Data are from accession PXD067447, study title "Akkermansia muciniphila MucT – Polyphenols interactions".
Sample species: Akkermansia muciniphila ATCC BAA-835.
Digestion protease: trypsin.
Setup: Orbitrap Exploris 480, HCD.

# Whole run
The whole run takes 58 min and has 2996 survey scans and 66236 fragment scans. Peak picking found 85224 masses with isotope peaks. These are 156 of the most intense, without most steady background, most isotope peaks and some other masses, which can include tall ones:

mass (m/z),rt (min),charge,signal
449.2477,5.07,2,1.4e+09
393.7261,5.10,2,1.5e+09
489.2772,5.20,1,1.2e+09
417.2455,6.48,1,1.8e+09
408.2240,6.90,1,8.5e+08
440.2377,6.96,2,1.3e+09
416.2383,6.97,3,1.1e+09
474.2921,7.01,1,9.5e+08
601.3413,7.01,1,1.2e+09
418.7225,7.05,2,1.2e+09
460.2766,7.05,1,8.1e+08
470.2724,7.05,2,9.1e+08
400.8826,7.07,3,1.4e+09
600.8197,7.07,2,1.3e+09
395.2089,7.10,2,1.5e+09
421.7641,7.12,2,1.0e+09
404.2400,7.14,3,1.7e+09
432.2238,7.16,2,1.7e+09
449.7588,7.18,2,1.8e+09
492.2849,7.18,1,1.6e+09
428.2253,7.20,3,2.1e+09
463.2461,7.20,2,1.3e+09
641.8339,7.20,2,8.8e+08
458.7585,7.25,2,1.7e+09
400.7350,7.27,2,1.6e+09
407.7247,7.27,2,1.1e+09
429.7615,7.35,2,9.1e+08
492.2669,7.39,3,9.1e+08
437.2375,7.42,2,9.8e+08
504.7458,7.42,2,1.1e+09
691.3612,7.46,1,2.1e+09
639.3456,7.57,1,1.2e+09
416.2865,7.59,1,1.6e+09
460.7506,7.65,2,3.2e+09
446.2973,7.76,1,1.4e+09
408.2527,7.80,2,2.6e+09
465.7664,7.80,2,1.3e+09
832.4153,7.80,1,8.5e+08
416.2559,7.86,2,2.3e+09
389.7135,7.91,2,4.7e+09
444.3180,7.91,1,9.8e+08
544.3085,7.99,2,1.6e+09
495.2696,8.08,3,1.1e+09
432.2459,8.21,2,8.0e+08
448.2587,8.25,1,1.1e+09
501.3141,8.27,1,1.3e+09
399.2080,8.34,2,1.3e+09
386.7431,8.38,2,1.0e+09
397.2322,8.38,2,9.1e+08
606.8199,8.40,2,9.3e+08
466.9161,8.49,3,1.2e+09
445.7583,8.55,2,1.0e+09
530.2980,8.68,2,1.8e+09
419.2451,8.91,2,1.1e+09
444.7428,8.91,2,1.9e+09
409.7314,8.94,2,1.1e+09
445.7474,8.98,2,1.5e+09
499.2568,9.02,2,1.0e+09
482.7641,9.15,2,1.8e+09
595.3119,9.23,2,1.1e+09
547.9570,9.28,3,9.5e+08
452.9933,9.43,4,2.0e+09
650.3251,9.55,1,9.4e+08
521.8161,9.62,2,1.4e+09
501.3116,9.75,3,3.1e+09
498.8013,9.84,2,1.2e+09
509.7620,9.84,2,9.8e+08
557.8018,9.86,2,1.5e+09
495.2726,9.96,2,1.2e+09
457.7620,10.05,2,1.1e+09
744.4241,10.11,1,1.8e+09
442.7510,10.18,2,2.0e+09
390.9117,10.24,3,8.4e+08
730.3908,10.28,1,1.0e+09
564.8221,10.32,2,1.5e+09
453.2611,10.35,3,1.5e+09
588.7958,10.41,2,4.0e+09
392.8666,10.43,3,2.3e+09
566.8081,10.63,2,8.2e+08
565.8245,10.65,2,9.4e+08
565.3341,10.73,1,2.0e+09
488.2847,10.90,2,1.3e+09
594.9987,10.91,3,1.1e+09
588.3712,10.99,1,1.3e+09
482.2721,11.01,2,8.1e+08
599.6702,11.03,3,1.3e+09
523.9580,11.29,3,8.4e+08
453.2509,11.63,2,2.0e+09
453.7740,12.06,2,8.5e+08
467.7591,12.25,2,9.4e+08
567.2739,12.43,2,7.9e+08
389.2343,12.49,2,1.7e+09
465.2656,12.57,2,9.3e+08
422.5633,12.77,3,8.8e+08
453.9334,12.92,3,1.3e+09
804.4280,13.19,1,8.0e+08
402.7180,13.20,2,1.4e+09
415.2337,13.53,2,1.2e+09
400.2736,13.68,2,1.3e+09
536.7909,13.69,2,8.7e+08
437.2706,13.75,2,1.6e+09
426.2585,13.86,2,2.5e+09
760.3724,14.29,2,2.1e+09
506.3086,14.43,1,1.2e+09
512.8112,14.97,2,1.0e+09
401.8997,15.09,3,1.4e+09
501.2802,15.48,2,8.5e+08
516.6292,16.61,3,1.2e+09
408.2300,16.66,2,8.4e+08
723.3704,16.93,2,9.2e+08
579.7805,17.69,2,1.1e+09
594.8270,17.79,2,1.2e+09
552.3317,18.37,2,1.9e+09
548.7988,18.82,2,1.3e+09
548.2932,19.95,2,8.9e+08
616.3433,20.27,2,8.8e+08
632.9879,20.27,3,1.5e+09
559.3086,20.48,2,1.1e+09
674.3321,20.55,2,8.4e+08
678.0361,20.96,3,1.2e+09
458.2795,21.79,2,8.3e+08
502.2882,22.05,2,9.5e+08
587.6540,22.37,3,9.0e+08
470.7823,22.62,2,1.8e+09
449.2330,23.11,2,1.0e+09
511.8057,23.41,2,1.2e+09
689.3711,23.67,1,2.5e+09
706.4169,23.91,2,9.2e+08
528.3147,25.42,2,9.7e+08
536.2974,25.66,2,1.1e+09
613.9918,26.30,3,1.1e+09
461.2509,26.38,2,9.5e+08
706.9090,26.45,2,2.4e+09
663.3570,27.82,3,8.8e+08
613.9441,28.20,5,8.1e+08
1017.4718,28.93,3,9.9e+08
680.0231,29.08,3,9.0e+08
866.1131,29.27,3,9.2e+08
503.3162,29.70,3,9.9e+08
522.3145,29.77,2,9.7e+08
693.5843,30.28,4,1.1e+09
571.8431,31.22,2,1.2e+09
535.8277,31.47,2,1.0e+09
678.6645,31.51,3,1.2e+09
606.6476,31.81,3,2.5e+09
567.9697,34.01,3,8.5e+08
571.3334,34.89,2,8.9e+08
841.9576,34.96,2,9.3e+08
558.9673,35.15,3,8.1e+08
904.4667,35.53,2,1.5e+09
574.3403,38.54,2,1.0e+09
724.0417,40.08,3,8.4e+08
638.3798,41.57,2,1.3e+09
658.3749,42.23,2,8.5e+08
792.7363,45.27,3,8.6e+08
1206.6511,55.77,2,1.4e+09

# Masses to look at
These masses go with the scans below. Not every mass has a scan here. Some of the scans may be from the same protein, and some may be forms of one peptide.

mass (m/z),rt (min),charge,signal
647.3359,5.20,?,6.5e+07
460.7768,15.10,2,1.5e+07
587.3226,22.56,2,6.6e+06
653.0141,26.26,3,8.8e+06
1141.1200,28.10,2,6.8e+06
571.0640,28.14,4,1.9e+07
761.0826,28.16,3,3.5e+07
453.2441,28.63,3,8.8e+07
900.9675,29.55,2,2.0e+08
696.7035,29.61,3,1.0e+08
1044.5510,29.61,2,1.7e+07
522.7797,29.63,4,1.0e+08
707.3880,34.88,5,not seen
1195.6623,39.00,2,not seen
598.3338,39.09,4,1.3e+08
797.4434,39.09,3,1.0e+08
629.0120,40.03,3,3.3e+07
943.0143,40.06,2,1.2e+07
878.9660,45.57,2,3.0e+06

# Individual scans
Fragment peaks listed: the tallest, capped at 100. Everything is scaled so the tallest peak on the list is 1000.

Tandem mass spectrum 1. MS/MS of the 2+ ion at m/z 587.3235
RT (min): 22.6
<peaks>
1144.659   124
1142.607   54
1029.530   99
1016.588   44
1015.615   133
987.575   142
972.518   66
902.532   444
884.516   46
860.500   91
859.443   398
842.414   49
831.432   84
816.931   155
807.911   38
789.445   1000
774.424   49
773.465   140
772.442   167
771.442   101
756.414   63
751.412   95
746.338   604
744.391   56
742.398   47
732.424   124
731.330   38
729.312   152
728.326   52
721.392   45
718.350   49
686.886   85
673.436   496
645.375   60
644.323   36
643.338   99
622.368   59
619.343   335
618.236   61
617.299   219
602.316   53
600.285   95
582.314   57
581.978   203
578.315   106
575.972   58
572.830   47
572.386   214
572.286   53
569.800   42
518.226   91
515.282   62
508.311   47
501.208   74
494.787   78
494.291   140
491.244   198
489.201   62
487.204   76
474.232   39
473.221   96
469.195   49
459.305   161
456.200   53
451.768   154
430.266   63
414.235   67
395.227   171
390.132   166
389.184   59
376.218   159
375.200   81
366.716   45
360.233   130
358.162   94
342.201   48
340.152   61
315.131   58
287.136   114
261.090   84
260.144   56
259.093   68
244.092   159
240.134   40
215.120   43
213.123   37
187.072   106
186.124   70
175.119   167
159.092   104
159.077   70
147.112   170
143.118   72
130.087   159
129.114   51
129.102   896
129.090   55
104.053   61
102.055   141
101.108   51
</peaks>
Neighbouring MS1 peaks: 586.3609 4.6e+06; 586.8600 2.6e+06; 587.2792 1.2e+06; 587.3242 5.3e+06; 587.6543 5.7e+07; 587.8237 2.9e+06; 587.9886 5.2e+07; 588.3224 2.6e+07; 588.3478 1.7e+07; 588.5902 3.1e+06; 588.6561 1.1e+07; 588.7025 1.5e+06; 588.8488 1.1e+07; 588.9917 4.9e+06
Assigned peaks: y1 +R at 175.119; y3 +GK at 360.233; y4 +V at 459.305; y5 +L at 572.386; y6 +T at 673.436; y7(2+) +W at 430.266; y9 +GA at 987.575; y9(2+) at 494.291; b2 +GE at 187.072; b3 +G at 244.092; b4 +A at 315.131; b5 +W at 501.208; a2 at 159.077; a4 at 287.136; precursor-18(2+) at 578.315; immonium K at 101.108; immonium E at 102.055; immonium R at 129.114; immonium W at 159.092
Call: GEGAWTLVGKR 0.99
From: Hyalurononglucosaminidase (Amuc_0052, B2ULA9)
Probable co-eluting peptide: KMEEVEIIGIKDTQK, charge 3, m/z 587.65; its peaks: y1 at 147.112; b2 at 260.144; y3 at 376.218; b3 at 389.184; y4 at 491.244; b4 at 518.226; b5 at 617.299; y5 at 619.343; y6 at 732.424; b6 at 746.338; y7 at 789.445; y8 at 902.532; y9 at 1015.615; b9 at 1029.530; b10 at 1142.607; y10 at 1144.659

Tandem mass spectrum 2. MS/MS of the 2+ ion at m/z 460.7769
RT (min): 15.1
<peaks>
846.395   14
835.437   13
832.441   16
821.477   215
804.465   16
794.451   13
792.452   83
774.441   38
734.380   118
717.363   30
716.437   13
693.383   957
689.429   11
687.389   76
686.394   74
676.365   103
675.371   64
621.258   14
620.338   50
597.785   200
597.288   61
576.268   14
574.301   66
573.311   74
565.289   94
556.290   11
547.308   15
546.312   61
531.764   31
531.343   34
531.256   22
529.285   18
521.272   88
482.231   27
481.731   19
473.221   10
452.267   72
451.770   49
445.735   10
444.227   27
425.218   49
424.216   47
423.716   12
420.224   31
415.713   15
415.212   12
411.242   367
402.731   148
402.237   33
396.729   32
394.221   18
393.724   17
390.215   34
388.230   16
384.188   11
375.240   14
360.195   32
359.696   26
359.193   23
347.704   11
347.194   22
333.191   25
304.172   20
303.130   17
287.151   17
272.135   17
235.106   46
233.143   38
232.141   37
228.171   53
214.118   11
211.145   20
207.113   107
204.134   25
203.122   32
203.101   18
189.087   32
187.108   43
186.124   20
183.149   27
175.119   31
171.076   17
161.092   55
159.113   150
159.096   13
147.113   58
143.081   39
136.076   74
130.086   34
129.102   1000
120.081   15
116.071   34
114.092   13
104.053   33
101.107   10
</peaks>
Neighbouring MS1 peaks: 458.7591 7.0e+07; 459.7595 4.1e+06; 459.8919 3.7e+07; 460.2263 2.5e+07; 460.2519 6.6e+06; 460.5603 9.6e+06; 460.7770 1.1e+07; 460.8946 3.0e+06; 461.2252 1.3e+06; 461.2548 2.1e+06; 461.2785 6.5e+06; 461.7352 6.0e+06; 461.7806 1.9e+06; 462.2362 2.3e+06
Assigned peaks: y1 +K at 147.113; y2 +G at 204.134; y3 +W at 390.215; y4 +R at 546.312; y5 +F at 693.383; y5(2+) at 347.194; y6 +K at 821.477; y6(2+) at 411.242; b2 +VK at 228.171; b3 +F at 375.240; b4 +R at 531.343; b6 +WG at 774.441; y1-18 at 129.102; y1-17 at 130.086; y2-18 at 186.124; y2-17 at 187.108; y4-17 at 529.285; y5-17 at 676.365; y6-17(2+) at 402.731; b2-17 at 211.145; precursor-18(2+) at 451.770; precursor-17(2+) at 452.267; immonium K at 101.107; immonium F at 120.081
Call: VKFRWGK 0.99
From: Thioredoxin domain-containing protein (Amuc_2057, B2UP96)

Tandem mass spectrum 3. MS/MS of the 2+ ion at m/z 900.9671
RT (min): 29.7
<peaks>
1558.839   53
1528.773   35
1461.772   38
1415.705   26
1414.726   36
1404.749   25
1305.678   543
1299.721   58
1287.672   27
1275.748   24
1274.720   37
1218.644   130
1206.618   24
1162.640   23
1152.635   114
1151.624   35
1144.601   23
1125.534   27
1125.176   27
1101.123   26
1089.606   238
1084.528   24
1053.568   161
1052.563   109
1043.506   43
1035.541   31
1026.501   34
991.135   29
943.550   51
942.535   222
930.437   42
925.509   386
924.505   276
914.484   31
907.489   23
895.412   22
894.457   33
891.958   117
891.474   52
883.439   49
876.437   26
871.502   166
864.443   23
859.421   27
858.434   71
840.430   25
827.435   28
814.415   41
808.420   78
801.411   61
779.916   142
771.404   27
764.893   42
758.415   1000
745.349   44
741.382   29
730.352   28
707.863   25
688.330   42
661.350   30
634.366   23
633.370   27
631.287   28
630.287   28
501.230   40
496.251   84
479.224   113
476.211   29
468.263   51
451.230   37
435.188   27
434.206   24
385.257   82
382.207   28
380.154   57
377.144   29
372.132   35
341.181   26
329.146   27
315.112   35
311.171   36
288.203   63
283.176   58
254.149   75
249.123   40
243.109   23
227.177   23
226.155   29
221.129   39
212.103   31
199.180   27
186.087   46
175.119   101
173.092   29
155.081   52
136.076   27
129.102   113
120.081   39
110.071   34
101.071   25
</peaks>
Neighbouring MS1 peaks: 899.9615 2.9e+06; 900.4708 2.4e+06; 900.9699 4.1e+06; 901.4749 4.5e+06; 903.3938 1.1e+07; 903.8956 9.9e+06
Assigned peaks: y1 +R at 175.119; y8 at 758.415; y9 +I at 871.502; y10 +A at 942.535; y11 +F at 1089.606; y12 +E at 1218.644; y13 +S at 1305.678; y14 +V at 1404.749; y15 +G at 1461.772; y16(2+) +P at 779.916; y17(2+) +G at 808.420; b2 +NA at 186.087; b3 +G at 243.109; b6 +PGV at 496.251; b10 at 930.437; b11 +I at 1043.506; y8-17 at 741.382; y10-17 at 925.509; y13-18 at 1287.672; y16-17(2+) at 771.404; b5-17 at 380.154; b6-17 at 479.224; precursor-18(2+) at 891.958; internal GP at 155.081; internal GPG at 212.103; internal PGV at 254.149; internal GPGV at 311.171; internal PGVS at 341.181; internal SEFA at 435.188; immonium F at 120.081
Call: NAGPGVSEFAIPAGTSAVR 0.99
From: Hyalurononglucosaminidase (Amuc_0052, B2ULA9)
Probable co-eluting peptide: ATVNDFVQPGHTFPLR, charge 2, m/z 899.97; its peaks: b2 at 173.092; y2 at 288.203; y3 at 385.257; b5 at 501.230; y5 at 633.370; y8 at 924.505; y9 at 1052.563

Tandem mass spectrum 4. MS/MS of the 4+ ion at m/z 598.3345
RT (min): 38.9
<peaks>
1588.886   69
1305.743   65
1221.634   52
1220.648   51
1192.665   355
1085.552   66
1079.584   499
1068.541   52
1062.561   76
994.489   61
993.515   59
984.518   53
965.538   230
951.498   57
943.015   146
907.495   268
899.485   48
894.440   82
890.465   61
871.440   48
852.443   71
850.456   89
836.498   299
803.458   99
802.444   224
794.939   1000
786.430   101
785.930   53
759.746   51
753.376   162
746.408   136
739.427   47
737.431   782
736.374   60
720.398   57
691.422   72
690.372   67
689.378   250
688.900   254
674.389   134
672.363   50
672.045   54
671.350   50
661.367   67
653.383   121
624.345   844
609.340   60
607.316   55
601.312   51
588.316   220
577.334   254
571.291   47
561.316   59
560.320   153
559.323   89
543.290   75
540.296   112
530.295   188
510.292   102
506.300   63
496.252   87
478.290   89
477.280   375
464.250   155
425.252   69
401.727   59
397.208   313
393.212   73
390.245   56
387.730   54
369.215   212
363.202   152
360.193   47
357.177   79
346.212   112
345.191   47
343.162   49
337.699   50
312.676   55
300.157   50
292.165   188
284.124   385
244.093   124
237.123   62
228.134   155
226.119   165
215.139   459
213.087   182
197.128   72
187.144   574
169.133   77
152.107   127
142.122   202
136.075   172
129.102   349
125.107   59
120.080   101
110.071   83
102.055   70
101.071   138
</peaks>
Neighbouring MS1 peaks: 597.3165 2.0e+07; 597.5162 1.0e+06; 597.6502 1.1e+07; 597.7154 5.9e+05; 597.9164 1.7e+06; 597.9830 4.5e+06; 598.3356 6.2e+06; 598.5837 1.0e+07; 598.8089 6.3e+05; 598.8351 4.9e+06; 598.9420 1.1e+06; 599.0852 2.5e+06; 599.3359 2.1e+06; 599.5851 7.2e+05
Assigned peaks: y3 +SRK at 390.245; y4 +S at 477.280; y5 +F at 624.345; y5(2+) at 312.676; y6 +I at 737.431; y6(2+) at 369.215; y7 +V at 836.498; y8 +E at 965.538; y9 +N at 1079.584; y9(2+) at 540.296; y10 +I at 1192.665; y11 +I at 1305.743; y11(2+) at 653.383; y12(2+) +A at 688.900; y13(2+) +D at 746.408; y14 +P at 1588.886; y14(2+) at 794.939; y14(3+) at 530.295; y16(2+) +PQ at 907.495; y17(2+) +A at 943.015; y20(3+) +TYK at 759.746; b2 +LT at 215.139; b4 +YK at 506.300; b5 +A at 577.334; b6 +P at 674.389; b6(2+) at 337.699; b7 +Q at 802.444; b7(2+) at 401.727; b8 +P at 899.485; b10 +DA at 1085.552; b10(2+) at 543.290; y1-18 at 129.102; y5-17 at 607.316; y6-17 at 720.398; y9-17 at 1062.561; y10-17(2+) at 588.316; y14-18(2+) at 785.930; y14-17(2+) at 786.430; y15-17(2+) at 850.456; b2-18 at 197.128; b3-18 at 360.193; b5-18 at 559.323; b7-17(2+) at 393.212; b10-17 at 1068.541; a2 at 187.144; internal PD at 213.087; internal PQ at 226.119; internal IN at 228.134; internal NE at 244.093; internal PDA at 284.124; internal YK at 292.165; internal DAI at 300.157; internal NEV at 343.162; internal INE at 357.177; internal YKA at 363.202; internal PDAI at 397.208; internal KAPQ at 425.252; internal TYKA at 464.250; internal PDAII at 510.292; immonium Q at 101.071; immonium E at 102.055; immonium F at 120.080; immonium Y at 136.075
Call: LTYKAPQPDAIINEVIFSSRK 0.99
From: Hyalurononglucosaminidase (Amuc_0052, B2ULA9)

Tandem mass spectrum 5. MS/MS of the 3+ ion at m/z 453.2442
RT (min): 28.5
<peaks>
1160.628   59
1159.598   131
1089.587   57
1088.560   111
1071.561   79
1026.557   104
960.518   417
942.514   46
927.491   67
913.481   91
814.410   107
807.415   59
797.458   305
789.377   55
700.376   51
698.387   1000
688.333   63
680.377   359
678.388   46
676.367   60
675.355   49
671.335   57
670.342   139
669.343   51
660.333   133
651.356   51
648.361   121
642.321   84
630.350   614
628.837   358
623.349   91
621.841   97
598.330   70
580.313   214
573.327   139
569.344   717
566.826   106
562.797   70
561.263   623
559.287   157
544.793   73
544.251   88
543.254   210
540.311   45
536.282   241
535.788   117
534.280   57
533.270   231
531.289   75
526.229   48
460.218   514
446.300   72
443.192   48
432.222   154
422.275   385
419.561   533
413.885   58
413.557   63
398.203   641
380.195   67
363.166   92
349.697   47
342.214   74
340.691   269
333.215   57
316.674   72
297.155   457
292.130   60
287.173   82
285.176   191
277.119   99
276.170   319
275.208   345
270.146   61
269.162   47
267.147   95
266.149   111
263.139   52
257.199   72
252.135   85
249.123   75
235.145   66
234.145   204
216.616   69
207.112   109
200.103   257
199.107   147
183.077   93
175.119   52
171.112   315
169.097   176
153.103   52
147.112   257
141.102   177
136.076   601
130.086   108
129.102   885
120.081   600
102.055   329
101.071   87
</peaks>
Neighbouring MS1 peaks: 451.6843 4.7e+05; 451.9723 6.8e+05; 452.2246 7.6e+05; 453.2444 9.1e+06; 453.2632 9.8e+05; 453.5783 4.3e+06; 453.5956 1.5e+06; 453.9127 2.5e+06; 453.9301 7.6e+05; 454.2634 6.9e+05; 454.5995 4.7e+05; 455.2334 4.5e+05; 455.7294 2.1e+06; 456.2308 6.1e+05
Assigned peaks: y1 +K at 147.112; y2 +K at 275.208; y3 +F at 422.275; y4 +F at 569.344; y4(2+) at 285.176; y5 +E at 698.387; y5(2+) at 349.697; y6 +V at 797.458; y7 +Y at 960.518; y8(2+) +Q at 544.793; y9(2+) +A at 580.313; y10(2+) +P at 628.837; y10(3+) at 419.561; b2 +TP at 199.107; b3 +A at 270.146; b4 +Q at 398.203; b5 +Y at 561.263; b6 +V at 660.333; b7 +E at 789.377; y1-18 at 129.102; y1-17 at 130.086; y2-18 at 257.199; y5-18 at 680.377; y5-18(2+) at 340.691; y7-18 at 942.514; y8-18(2+) at 535.788; y8-17(2+) at 536.282; b3-18 at 252.135; b4-18 at 380.195; b5-18 at 543.254; b6-18 at 642.321; a2 at 171.112; a5 at 533.270; internal PA-28 at 141.102; internal PA at 169.097; internal AQ at 200.103; internal YV-28 at 235.145; internal EF-28 at 249.123; internal YV at 263.139; internal FK at 276.170; internal EF at 277.119; internal QY at 292.130; internal PAQ at 297.155; internal AQY at 363.166; internal PAQY at 460.218; internal PAQYV at 559.287; internal PAQYVE at 688.333; immonium Q at 101.071; immonium E at 102.055; immonium F at 120.081; immonium Y at 136.076
Call: TPAQYVEFFKK 0.99
From: Thioredoxin domain-containing protein (Amuc_2057, B2UP96)

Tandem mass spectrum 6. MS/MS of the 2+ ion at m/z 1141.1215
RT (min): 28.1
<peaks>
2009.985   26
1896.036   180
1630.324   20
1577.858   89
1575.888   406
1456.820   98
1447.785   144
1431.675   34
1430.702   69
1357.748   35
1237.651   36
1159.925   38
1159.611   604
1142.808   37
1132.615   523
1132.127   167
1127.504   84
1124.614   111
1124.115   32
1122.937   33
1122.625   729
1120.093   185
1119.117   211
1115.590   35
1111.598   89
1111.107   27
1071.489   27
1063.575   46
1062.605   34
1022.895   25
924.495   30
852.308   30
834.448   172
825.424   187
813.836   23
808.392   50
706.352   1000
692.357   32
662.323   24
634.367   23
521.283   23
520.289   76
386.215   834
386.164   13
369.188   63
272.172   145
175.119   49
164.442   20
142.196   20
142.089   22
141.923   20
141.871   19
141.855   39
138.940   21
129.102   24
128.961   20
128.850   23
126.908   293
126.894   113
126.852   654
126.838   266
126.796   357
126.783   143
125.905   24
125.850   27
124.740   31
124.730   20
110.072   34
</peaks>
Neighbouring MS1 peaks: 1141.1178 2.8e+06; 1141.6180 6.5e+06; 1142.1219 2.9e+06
Assigned peaks: y1 +R at 175.119; y2 +P at 272.172; y3 +N at 386.215; y7 at 825.424; y8 +V at 924.495; y10 +VV at 1122.625; y11 +D at 1237.651; y13 +PL at 1447.785; y14 +K at 1575.888; b4 at 520.289; b6 +AD at 706.352; b7 +K at 834.448; b10 +PLD at 1159.611; b12 +VV at 1357.748; b13 +V at 1456.820; b17 at 1896.036; y3-17 at 369.188; y7-17 at 808.392; precursor-17(2+) at 1132.615
Call: TVYRADKPLDVVVPNLDNPR 0.99
From: Hyalurononglucosaminidase (Amuc_0052, B2ULA9)

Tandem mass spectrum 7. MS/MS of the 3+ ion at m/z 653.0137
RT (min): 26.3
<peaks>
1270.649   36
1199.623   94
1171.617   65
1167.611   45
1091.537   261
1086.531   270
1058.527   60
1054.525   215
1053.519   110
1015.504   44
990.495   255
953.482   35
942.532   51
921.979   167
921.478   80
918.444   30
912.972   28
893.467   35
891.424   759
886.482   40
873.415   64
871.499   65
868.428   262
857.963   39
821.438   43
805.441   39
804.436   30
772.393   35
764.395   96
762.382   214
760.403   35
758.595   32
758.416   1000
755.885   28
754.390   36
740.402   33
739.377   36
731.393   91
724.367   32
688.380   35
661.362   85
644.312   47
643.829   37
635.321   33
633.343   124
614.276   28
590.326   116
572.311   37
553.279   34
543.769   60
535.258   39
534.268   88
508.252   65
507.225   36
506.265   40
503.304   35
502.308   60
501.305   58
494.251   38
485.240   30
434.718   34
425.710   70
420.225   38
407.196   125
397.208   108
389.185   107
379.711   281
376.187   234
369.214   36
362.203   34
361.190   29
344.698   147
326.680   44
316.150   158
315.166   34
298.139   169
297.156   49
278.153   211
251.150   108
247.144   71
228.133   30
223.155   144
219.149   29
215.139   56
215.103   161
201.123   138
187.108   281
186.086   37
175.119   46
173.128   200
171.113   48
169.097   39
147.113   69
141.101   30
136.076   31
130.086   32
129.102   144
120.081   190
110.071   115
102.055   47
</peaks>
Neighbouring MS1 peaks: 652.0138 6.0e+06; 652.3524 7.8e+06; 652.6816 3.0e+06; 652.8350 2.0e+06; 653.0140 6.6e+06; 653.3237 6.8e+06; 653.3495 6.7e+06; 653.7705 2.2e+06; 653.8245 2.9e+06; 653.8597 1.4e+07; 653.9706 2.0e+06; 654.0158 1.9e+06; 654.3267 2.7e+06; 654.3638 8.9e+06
Against scan 3, the neutral mass is about 156.10 Da heavier. The peaks in common include that scan's y1, y8, y9 and y10. Shifted by that mass: that scan's b10 to 1086.531 (b11 here), b11 to 1199.623 (b12 here).
Assigned peaks: y1 +R at 175.119; y6 at 590.326; y7 +A at 661.362; y8 +P at 758.416; y8(2+) at 379.711; y9 +I at 871.499; y10 +A at 942.532; y15(2+) at 731.393; b6 at 553.279; b7(2+) +V at 326.680; b8 +S at 739.377; b9 +E at 868.428; b9(2+) at 434.718; b10 +F at 1015.504; b10(2+) at 508.252; b11 +A at 1086.531; b11(2+) at 543.769; b12 +I at 1199.623; y6-18 at 572.311; y8-18 at 740.402; b7-17 at 635.321; b8-18(2+) at 361.190; b9-18(2+) at 425.710; b11-17(2+) at 535.258; b16-18(2+) at 754.390; a12 at 1171.617; immonium E at 102.055; immonium F at 120.081
Call: RNAGPGVSEFAIPAGTSAVR 0.99
From: Hyalurononglucosaminidase (Amuc_0052, B2ULA9)
Probable co-eluting peptide: DVTVEEVNAAMK, charge 2, m/z 653.32; its peaks: y1 at 147.113; b2 at 215.103; y2 at 278.153; b3 at 316.150; y4 at 420.225; y5 at 534.268; y6 at 633.343; y7 at 762.382; y8 at 891.424; y9 at 990.495; y10 at 1091.537

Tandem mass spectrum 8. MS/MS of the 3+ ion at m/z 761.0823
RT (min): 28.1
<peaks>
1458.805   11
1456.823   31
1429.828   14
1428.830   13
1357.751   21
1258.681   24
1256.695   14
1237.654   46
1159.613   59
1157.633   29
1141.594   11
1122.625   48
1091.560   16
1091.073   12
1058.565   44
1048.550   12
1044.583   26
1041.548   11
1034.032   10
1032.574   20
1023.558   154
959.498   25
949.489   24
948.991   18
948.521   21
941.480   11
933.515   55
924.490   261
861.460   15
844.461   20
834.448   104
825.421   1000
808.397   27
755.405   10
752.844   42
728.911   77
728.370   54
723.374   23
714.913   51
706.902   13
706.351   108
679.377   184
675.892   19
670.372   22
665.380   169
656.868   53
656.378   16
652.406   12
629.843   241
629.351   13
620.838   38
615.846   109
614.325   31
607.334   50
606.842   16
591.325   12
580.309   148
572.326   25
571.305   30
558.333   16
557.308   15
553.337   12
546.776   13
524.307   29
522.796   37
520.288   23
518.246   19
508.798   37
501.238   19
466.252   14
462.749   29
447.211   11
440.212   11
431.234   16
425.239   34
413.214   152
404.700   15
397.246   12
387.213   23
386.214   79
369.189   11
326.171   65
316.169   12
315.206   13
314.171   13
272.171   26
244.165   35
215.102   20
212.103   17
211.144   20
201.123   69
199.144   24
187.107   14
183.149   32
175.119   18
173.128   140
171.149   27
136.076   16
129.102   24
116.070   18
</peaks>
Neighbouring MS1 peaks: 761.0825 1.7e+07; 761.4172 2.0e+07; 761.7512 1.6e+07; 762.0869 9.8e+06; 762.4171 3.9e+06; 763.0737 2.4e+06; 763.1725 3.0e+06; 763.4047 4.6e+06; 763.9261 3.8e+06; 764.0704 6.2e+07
Same neutral mass as scan 6, at another charge and at about the same time. Shared peaks include scan 6's b13, y1, y2, y3, y7, y8, y10 and y11.
Assigned peaks: y1 +R at 175.119; y2 +P at 272.171; y3 +N at 386.214; y4 +D at 501.238; y5 +L at 614.325; y6 +N at 728.370; y7 +P at 825.421; y7(2+) at 413.214; y8 +V at 924.490; y8(2+) at 462.749; y9 +V at 1023.558; y10 +V at 1122.625; y11 +D at 1237.654; b2 +TV at 201.123; b4 +YR at 520.288; b5 +A at 591.325; b6 +D at 706.351; b7 +K at 834.448; b8(2+) +P at 466.252; b9 +L at 1044.583; b9(2+) at 522.796; b10 +D at 1159.613; b10(2+) at 580.309; b11 +V at 1258.681; b11(2+) at 629.843; b12 +V at 1357.751; b12(2+) at 679.377; b13 +V at 1456.823; b13(2+) at 728.911; b17(2+) at 948.521; y3-17 at 369.189; y7-17 at 808.397; y7-17(2+) at 404.700; b10-18 at 1141.594; b10-18(2+) at 571.305; b11-18(2+) at 620.838; b12-18(2+) at 670.372; a2 at 173.128; a13 at 1428.830; precursor-17(3+) at 755.405; internal VV-28 at 171.149; internal PL-28 at 183.149; internal DV-28 at 187.107; internal VV at 199.144; internal PL at 211.144; internal PN at 212.103; internal DV at 215.102; internal DVV at 314.171; internal PLD at 326.171; internal PLDV at 425.239; internal PNLD at 440.212; internal PLDVV at 524.307; immonium Y at 136.076; a13 M+1 at 1429.828
Call: TVYRADKPLDVVVPNLDNPR 0.99
From: Hyalurononglucosaminidase (Amuc_0052, B2ULA9)

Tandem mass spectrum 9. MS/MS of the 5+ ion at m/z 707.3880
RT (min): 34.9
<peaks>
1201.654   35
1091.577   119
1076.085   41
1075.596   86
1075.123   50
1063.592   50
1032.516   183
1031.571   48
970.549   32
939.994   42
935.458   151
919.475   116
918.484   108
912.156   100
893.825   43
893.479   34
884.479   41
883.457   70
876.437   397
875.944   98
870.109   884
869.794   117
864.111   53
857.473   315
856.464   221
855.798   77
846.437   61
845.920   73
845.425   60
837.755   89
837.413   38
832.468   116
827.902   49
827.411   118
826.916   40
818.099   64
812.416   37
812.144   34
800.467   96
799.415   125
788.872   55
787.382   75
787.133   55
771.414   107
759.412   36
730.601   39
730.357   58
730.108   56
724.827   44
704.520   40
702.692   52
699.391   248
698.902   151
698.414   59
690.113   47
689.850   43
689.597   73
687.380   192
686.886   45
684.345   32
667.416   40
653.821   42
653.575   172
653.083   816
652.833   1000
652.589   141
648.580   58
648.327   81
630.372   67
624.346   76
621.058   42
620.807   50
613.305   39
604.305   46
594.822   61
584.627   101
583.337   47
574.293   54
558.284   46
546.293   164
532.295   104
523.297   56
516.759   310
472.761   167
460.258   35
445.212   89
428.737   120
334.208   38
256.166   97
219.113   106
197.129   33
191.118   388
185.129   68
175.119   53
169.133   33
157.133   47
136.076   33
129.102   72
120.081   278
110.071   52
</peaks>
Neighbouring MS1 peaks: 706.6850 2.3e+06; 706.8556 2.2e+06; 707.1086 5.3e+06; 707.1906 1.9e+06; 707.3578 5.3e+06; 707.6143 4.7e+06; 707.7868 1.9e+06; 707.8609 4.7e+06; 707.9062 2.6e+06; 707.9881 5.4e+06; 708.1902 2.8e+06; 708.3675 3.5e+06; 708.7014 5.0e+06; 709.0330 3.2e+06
Assigned peaks: no ion series assigned
Call: unknown

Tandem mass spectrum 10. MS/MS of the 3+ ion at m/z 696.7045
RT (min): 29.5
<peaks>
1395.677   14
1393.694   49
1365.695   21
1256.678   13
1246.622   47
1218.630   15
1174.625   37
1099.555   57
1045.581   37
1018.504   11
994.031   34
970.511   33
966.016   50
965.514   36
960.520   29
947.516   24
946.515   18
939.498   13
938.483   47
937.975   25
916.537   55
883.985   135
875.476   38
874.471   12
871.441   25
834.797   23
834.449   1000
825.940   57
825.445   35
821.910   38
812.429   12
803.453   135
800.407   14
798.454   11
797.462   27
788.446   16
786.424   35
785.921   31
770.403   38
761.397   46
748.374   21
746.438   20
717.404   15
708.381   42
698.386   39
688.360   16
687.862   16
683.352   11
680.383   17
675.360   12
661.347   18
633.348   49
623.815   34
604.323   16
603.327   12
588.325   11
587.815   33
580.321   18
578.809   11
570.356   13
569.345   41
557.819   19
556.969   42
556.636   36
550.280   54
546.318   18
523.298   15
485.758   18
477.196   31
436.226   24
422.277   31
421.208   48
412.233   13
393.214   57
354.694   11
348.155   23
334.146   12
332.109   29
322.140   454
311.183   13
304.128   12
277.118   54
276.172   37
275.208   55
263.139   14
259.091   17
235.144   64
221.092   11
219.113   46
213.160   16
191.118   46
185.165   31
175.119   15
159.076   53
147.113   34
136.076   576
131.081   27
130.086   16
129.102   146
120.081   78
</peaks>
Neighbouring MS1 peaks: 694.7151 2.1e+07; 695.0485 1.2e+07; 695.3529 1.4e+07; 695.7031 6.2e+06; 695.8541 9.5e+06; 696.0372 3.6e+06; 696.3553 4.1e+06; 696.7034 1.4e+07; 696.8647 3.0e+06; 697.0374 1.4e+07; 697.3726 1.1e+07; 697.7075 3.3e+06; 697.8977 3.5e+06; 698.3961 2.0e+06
Against scan 5, the neutral mass is about 730.38 Da heavier. Shared peaks include scan 5's y1, y2, y3, y4, y5, y6 and y7. Moved by the same mass, divided by the ion's charge: that scan's y10(2+) to 994.031 (y17(2+) here).
Assigned peaks: y1 +K at 147.113; y2 +K at 275.208; y3 +F at 422.277; y4 +F at 569.345; y5 +E at 698.386; y6 +V at 797.462; y7 +Y at 960.520; y10 +PAQ at 1256.678; y13(2+) +GRT at 785.921; y14(2+) +P at 834.449; y15(2+) +V at 883.985; y16(2+) +Y at 965.514; y17(2+) +G at 994.031; b2 +TG at 159.076; b3 +Y at 322.140; b4 +V at 421.208; y1-18 at 129.102; y1-17 at 130.086; y5-18 at 680.383; y14-18(2+) at 825.445; y14-17(2+) at 825.940; y15-17(2+) at 875.476; b3-18 at 304.128; a2 at 131.081; a4 at 393.214; internal GY at 221.092; internal YV-28 at 235.144; internal YV at 263.139; internal FK at 276.172; internal EF at 277.118; internal PGR at 311.183; internal PGRT at 412.233; internal PGRTPA at 580.321; immonium F at 120.081; immonium Y at 136.076; y13(2+) M+1 at 786.424; y16(2+) M+1 at 966.016
Call: TGYVPGRTPAQYVEFFKK 0.99
From: Thioredoxin domain-containing protein (Amuc_2057, B2UP96)

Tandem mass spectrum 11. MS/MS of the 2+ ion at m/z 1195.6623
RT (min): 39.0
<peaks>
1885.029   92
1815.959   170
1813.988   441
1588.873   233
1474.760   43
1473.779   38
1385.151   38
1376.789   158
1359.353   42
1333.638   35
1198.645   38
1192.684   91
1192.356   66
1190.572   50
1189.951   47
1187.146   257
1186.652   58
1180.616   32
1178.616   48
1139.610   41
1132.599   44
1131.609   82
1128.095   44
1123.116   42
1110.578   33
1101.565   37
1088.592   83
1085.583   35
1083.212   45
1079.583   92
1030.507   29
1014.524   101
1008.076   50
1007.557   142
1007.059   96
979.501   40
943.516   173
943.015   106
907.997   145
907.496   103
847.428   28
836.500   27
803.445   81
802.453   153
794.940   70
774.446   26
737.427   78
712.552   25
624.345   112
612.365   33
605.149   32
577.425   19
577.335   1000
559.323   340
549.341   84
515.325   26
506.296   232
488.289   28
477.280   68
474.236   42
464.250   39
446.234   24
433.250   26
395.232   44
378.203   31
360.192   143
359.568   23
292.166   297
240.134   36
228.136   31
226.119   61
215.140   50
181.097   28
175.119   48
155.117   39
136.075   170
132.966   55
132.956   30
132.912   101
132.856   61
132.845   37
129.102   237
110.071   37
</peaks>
Same neutral mass as scan 4, at another charge and at about the same time. The peaks in common include that scan's y6, y7, y9, y10, y14, y14(2+), y16(2+) and y17(2+).
Assigned peaks: y4 at 477.280; y5 +F at 624.345; y6 +I at 737.427; y7 +V at 836.500; y9 +NE at 1079.583; y10 +I at 1192.684; y12 +AI at 1376.789; y14 +PD at 1588.873; y14(2+) at 794.940; y16 +PQ at 1813.988; y16(2+) at 907.496; y17 +A at 1885.029; y17(2+) at 943.015; y18(2+) +K at 1007.059; y19(2+) +Y at 1088.592; b2 +LT at 215.140; b3 +Y at 378.203; b4 +K at 506.296; b5 +A at 577.335; b7 +PQ at 802.453; b9 +PD at 1014.524; b11 +AI at 1198.645; y1-18 at 129.102; b3-18 at 360.192; b4-18 at 488.289; b5-18 at 559.323; a5 at 549.341; precursor-18(2+) at 1186.652; precursor-17(2+) at 1187.146; internal PQ at 226.119; internal IN at 228.136; internal YK at 292.166; internal TYKA at 464.250; immonium Y at 136.075; y16(2+) M+1 at 907.997; y17(2+) M+1 at 943.516; y18(2+) M+1 at 1007.557
Call: LTYKAPQPDAIINEVIFSSRK 0.99
From: Hyalurononglucosaminidase (Amuc_0052, B2ULA9)

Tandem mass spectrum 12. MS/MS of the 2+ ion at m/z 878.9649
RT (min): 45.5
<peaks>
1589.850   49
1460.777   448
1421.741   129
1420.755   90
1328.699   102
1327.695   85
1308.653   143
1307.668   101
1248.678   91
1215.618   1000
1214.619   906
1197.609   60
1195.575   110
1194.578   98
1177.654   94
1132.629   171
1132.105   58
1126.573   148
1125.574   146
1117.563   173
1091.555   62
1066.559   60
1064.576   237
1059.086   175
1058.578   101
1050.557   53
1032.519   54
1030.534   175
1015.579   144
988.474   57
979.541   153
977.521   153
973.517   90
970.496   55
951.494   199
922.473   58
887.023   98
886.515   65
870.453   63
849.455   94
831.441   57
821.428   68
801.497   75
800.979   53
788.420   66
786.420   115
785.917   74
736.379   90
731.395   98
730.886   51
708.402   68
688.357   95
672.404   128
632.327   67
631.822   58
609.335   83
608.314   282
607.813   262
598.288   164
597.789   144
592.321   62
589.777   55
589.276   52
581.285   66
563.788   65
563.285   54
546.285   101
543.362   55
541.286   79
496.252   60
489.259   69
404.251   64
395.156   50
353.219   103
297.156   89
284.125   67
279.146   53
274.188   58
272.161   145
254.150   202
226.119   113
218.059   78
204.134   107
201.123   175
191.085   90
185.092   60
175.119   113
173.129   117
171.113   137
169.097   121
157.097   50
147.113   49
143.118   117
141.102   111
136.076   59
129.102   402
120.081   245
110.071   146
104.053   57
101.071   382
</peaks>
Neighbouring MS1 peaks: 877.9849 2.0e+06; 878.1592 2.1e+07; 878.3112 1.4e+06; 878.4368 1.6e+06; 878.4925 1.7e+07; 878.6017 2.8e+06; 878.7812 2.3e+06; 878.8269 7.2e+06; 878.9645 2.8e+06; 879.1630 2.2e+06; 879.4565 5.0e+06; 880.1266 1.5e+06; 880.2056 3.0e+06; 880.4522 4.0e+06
Assigned peaks: y1 +R at 175.119; y4 +FSS at 496.252; y5 +I at 609.335; y6 +V at 708.402; y8 +NE at 951.494; y9 +I at 1064.576; y10 +I at 1177.654; y13 +PDA at 1460.777; y13(2+) at 730.886; b2 +AP at 169.097; b3 +Q at 297.156; y14-18(2+) at 785.917; b3-18 at 279.146; b8-18 at 788.420; a2 at 141.102; precursor-17(2+) at 870.453; immonium Q at 101.071; immonium F at 120.081; y14-18(2+) M+1 at 786.420
Call: APQPDAIINEVIFSSR 0.99
From: Hyalurononglucosaminidase (Amuc_0052, B2ULA9)
Probable co-eluting peptide: GGVLHQGSIQNCLLPSGWDELLAAR, charge 3, m/z 878.78; its peaks: y5 at 543.362; b6 at 592.321; y6 at 672.404; b8 at 736.379; b9 at 849.455; b10 at 977.521; y9 at 1030.534; b11 at 1091.555; y10 at 1117.563; y11 at 1214.619; y12 at 1327.695

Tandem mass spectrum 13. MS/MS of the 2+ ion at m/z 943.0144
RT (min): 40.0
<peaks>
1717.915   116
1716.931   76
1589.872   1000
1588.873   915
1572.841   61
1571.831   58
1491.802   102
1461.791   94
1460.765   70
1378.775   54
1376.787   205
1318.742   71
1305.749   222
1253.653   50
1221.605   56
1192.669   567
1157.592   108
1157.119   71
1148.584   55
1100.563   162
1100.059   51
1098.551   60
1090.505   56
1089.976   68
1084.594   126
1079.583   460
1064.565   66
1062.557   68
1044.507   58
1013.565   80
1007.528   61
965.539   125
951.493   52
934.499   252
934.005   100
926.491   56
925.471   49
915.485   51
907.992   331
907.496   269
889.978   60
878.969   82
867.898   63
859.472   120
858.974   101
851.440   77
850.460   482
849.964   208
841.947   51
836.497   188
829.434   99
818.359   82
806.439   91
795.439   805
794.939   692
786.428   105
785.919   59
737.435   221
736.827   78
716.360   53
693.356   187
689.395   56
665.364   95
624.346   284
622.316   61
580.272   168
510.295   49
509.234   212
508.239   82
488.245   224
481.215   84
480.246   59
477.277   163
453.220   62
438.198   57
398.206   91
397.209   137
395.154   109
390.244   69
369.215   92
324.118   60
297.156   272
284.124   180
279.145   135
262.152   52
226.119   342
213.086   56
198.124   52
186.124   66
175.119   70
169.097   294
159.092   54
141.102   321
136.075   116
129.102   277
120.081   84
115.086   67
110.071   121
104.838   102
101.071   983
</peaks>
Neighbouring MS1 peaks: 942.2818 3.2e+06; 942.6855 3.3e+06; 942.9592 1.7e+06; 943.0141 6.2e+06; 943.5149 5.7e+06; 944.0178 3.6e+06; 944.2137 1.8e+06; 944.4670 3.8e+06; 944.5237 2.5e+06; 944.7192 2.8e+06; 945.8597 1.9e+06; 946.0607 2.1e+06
Relative to scan 12, this peptide measures about 128.10 Da heavier. Recurring here: that scan's b2 and b3. Shifted by that mass: that scan's y4 to 624.346 (y5 here), y5 to 737.435 (y6 here), y6 to 836.497 (y7 here), y8 to 1079.583 (y9 here), y9 to 1192.669 (y10 here).
Assigned peaks: y3 +SRK at 390.244; y4 +S at 477.277; y5 +F at 624.346; y6 +I at 737.435; y7 +V at 836.497; y8 +E at 965.539; y9 +N at 1079.583; y10 +I at 1192.669; y11 +I at 1305.749; y12 +A at 1376.787; y13 +D at 1491.802; y14 +P at 1588.873; y14(2+) at 794.939; y15 +Q at 1716.931; y15(2+) at 858.974; y16(2+) +P at 907.496; b2 +AP at 169.097; b3 +Q at 297.156; b5 +PD at 509.234; b6 +A at 580.272; b7 +I at 693.356; b8 +I at 806.439; b11 +NEV at 1148.584; y1-18 at 129.102; y9-17 at 1062.557; y14-17 at 1571.831; y14-17(2+) at 786.428; y15-18(2+) at 849.964; y15-17(2+) at 850.460; b3-18 at 279.145; a2 at 141.102; a7 at 665.364; precursor-18(2+) at 934.005; precursor-17(2+) at 934.499; internal PQ-28 at 198.124; internal PD at 213.086; internal PQ at 226.119; internal PDA at 284.124; internal PDAI at 397.209; internal PQPD at 438.198; internal PDAII at 510.295; internal PQPDAI at 622.316; immonium Q at 101.071; immonium F at 120.081; y14(2+) M+1 at 795.439; y15(2+) M+1 at 859.472; y16(2+) M+1 at 907.992; y14-17 M+1 at 1572.841; y14 M+1 at 1589.872
Call: APQPDAIINEVIFSSRK 0.99
From: Hyalurononglucosaminidase (Amuc_0052, B2ULA9)
Probable co-eluting peptide: NSAAHPDTAAGLDHNYVLDSEPGDKIAAILLDPESR, charge 4, m/z 943.97; its peaks: y1 at 175.119; y2 at 262.152; b5 at 481.215; y4 at 488.245; y6 at 716.360; y9 at 1013.565; y10 at 1084.594

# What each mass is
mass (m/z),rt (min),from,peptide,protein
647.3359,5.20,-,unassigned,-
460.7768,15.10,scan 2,VKFRWGK,Thioredoxin domain-containing protein (B2UP96)
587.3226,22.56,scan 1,GEGAWTLVGKR,Hyalurononglucosaminidase (B2ULA9)
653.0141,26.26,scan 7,RNAGPGVSEFAIPAGTSAVR,Hyalurononglucosaminidase (B2ULA9)
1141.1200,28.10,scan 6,TVYRADKPLDVVVPNLDNPR,Hyalurononglucosaminidase (B2ULA9)
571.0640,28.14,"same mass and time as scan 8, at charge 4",TVYRADKPLDVVVPNLDNPR,Hyalurononglucosaminidase (B2ULA9)
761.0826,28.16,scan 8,TVYRADKPLDVVVPNLDNPR,Hyalurononglucosaminidase (B2ULA9)
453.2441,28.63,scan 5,TPAQYVEFFKK,Thioredoxin domain-containing protein (B2UP96)
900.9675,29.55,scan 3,NAGPGVSEFAIPAGTSAVR,Hyalurononglucosaminidase (B2ULA9)
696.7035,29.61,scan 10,TGYVPGRTPAQYVEFFKK,Thioredoxin domain-containing protein (B2UP96)
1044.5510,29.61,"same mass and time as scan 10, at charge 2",TGYVPGRTPAQYVEFFKK,Thioredoxin domain-containing protein (B2UP96)
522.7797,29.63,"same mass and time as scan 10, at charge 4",TGYVPGRTPAQYVEFFKK,Thioredoxin domain-containing protein (B2UP96)
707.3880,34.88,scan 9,unassigned,-
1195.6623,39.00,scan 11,LTYKAPQPDAIINEVIFSSRK,Hyalurononglucosaminidase (B2ULA9)
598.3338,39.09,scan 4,LTYKAPQPDAIINEVIFSSRK,Hyalurononglucosaminidase (B2ULA9)
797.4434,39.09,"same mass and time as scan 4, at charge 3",LTYKAPQPDAIINEVIFSSRK,Hyalurononglucosaminidase (B2ULA9)
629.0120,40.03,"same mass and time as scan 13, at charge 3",APQPDAIINEVIFSSRK,Hyalurononglucosaminidase (B2ULA9)
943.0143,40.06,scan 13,APQPDAIINEVIFSSRK,Hyalurononglucosaminidase (B2ULA9)
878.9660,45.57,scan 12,APQPDAIINEVIFSSR,Hyalurononglucosaminidase (B2ULA9)

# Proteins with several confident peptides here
- Scans 1, 3, 4, 6, 7, 8, 11, 12 and 13: 7 peptides of Hyalurononglucosaminidase (Amuc_0052, B2ULA9). These scans cover residues 865-884 and 903-953 of its 953 residues.
- Scans 2, 5 and 10: 3 peptides of Thioredoxin domain-containing protein (Amuc_2057, B2UP96). These scans cover residues 43-49 and 141-158 of its 167 residues.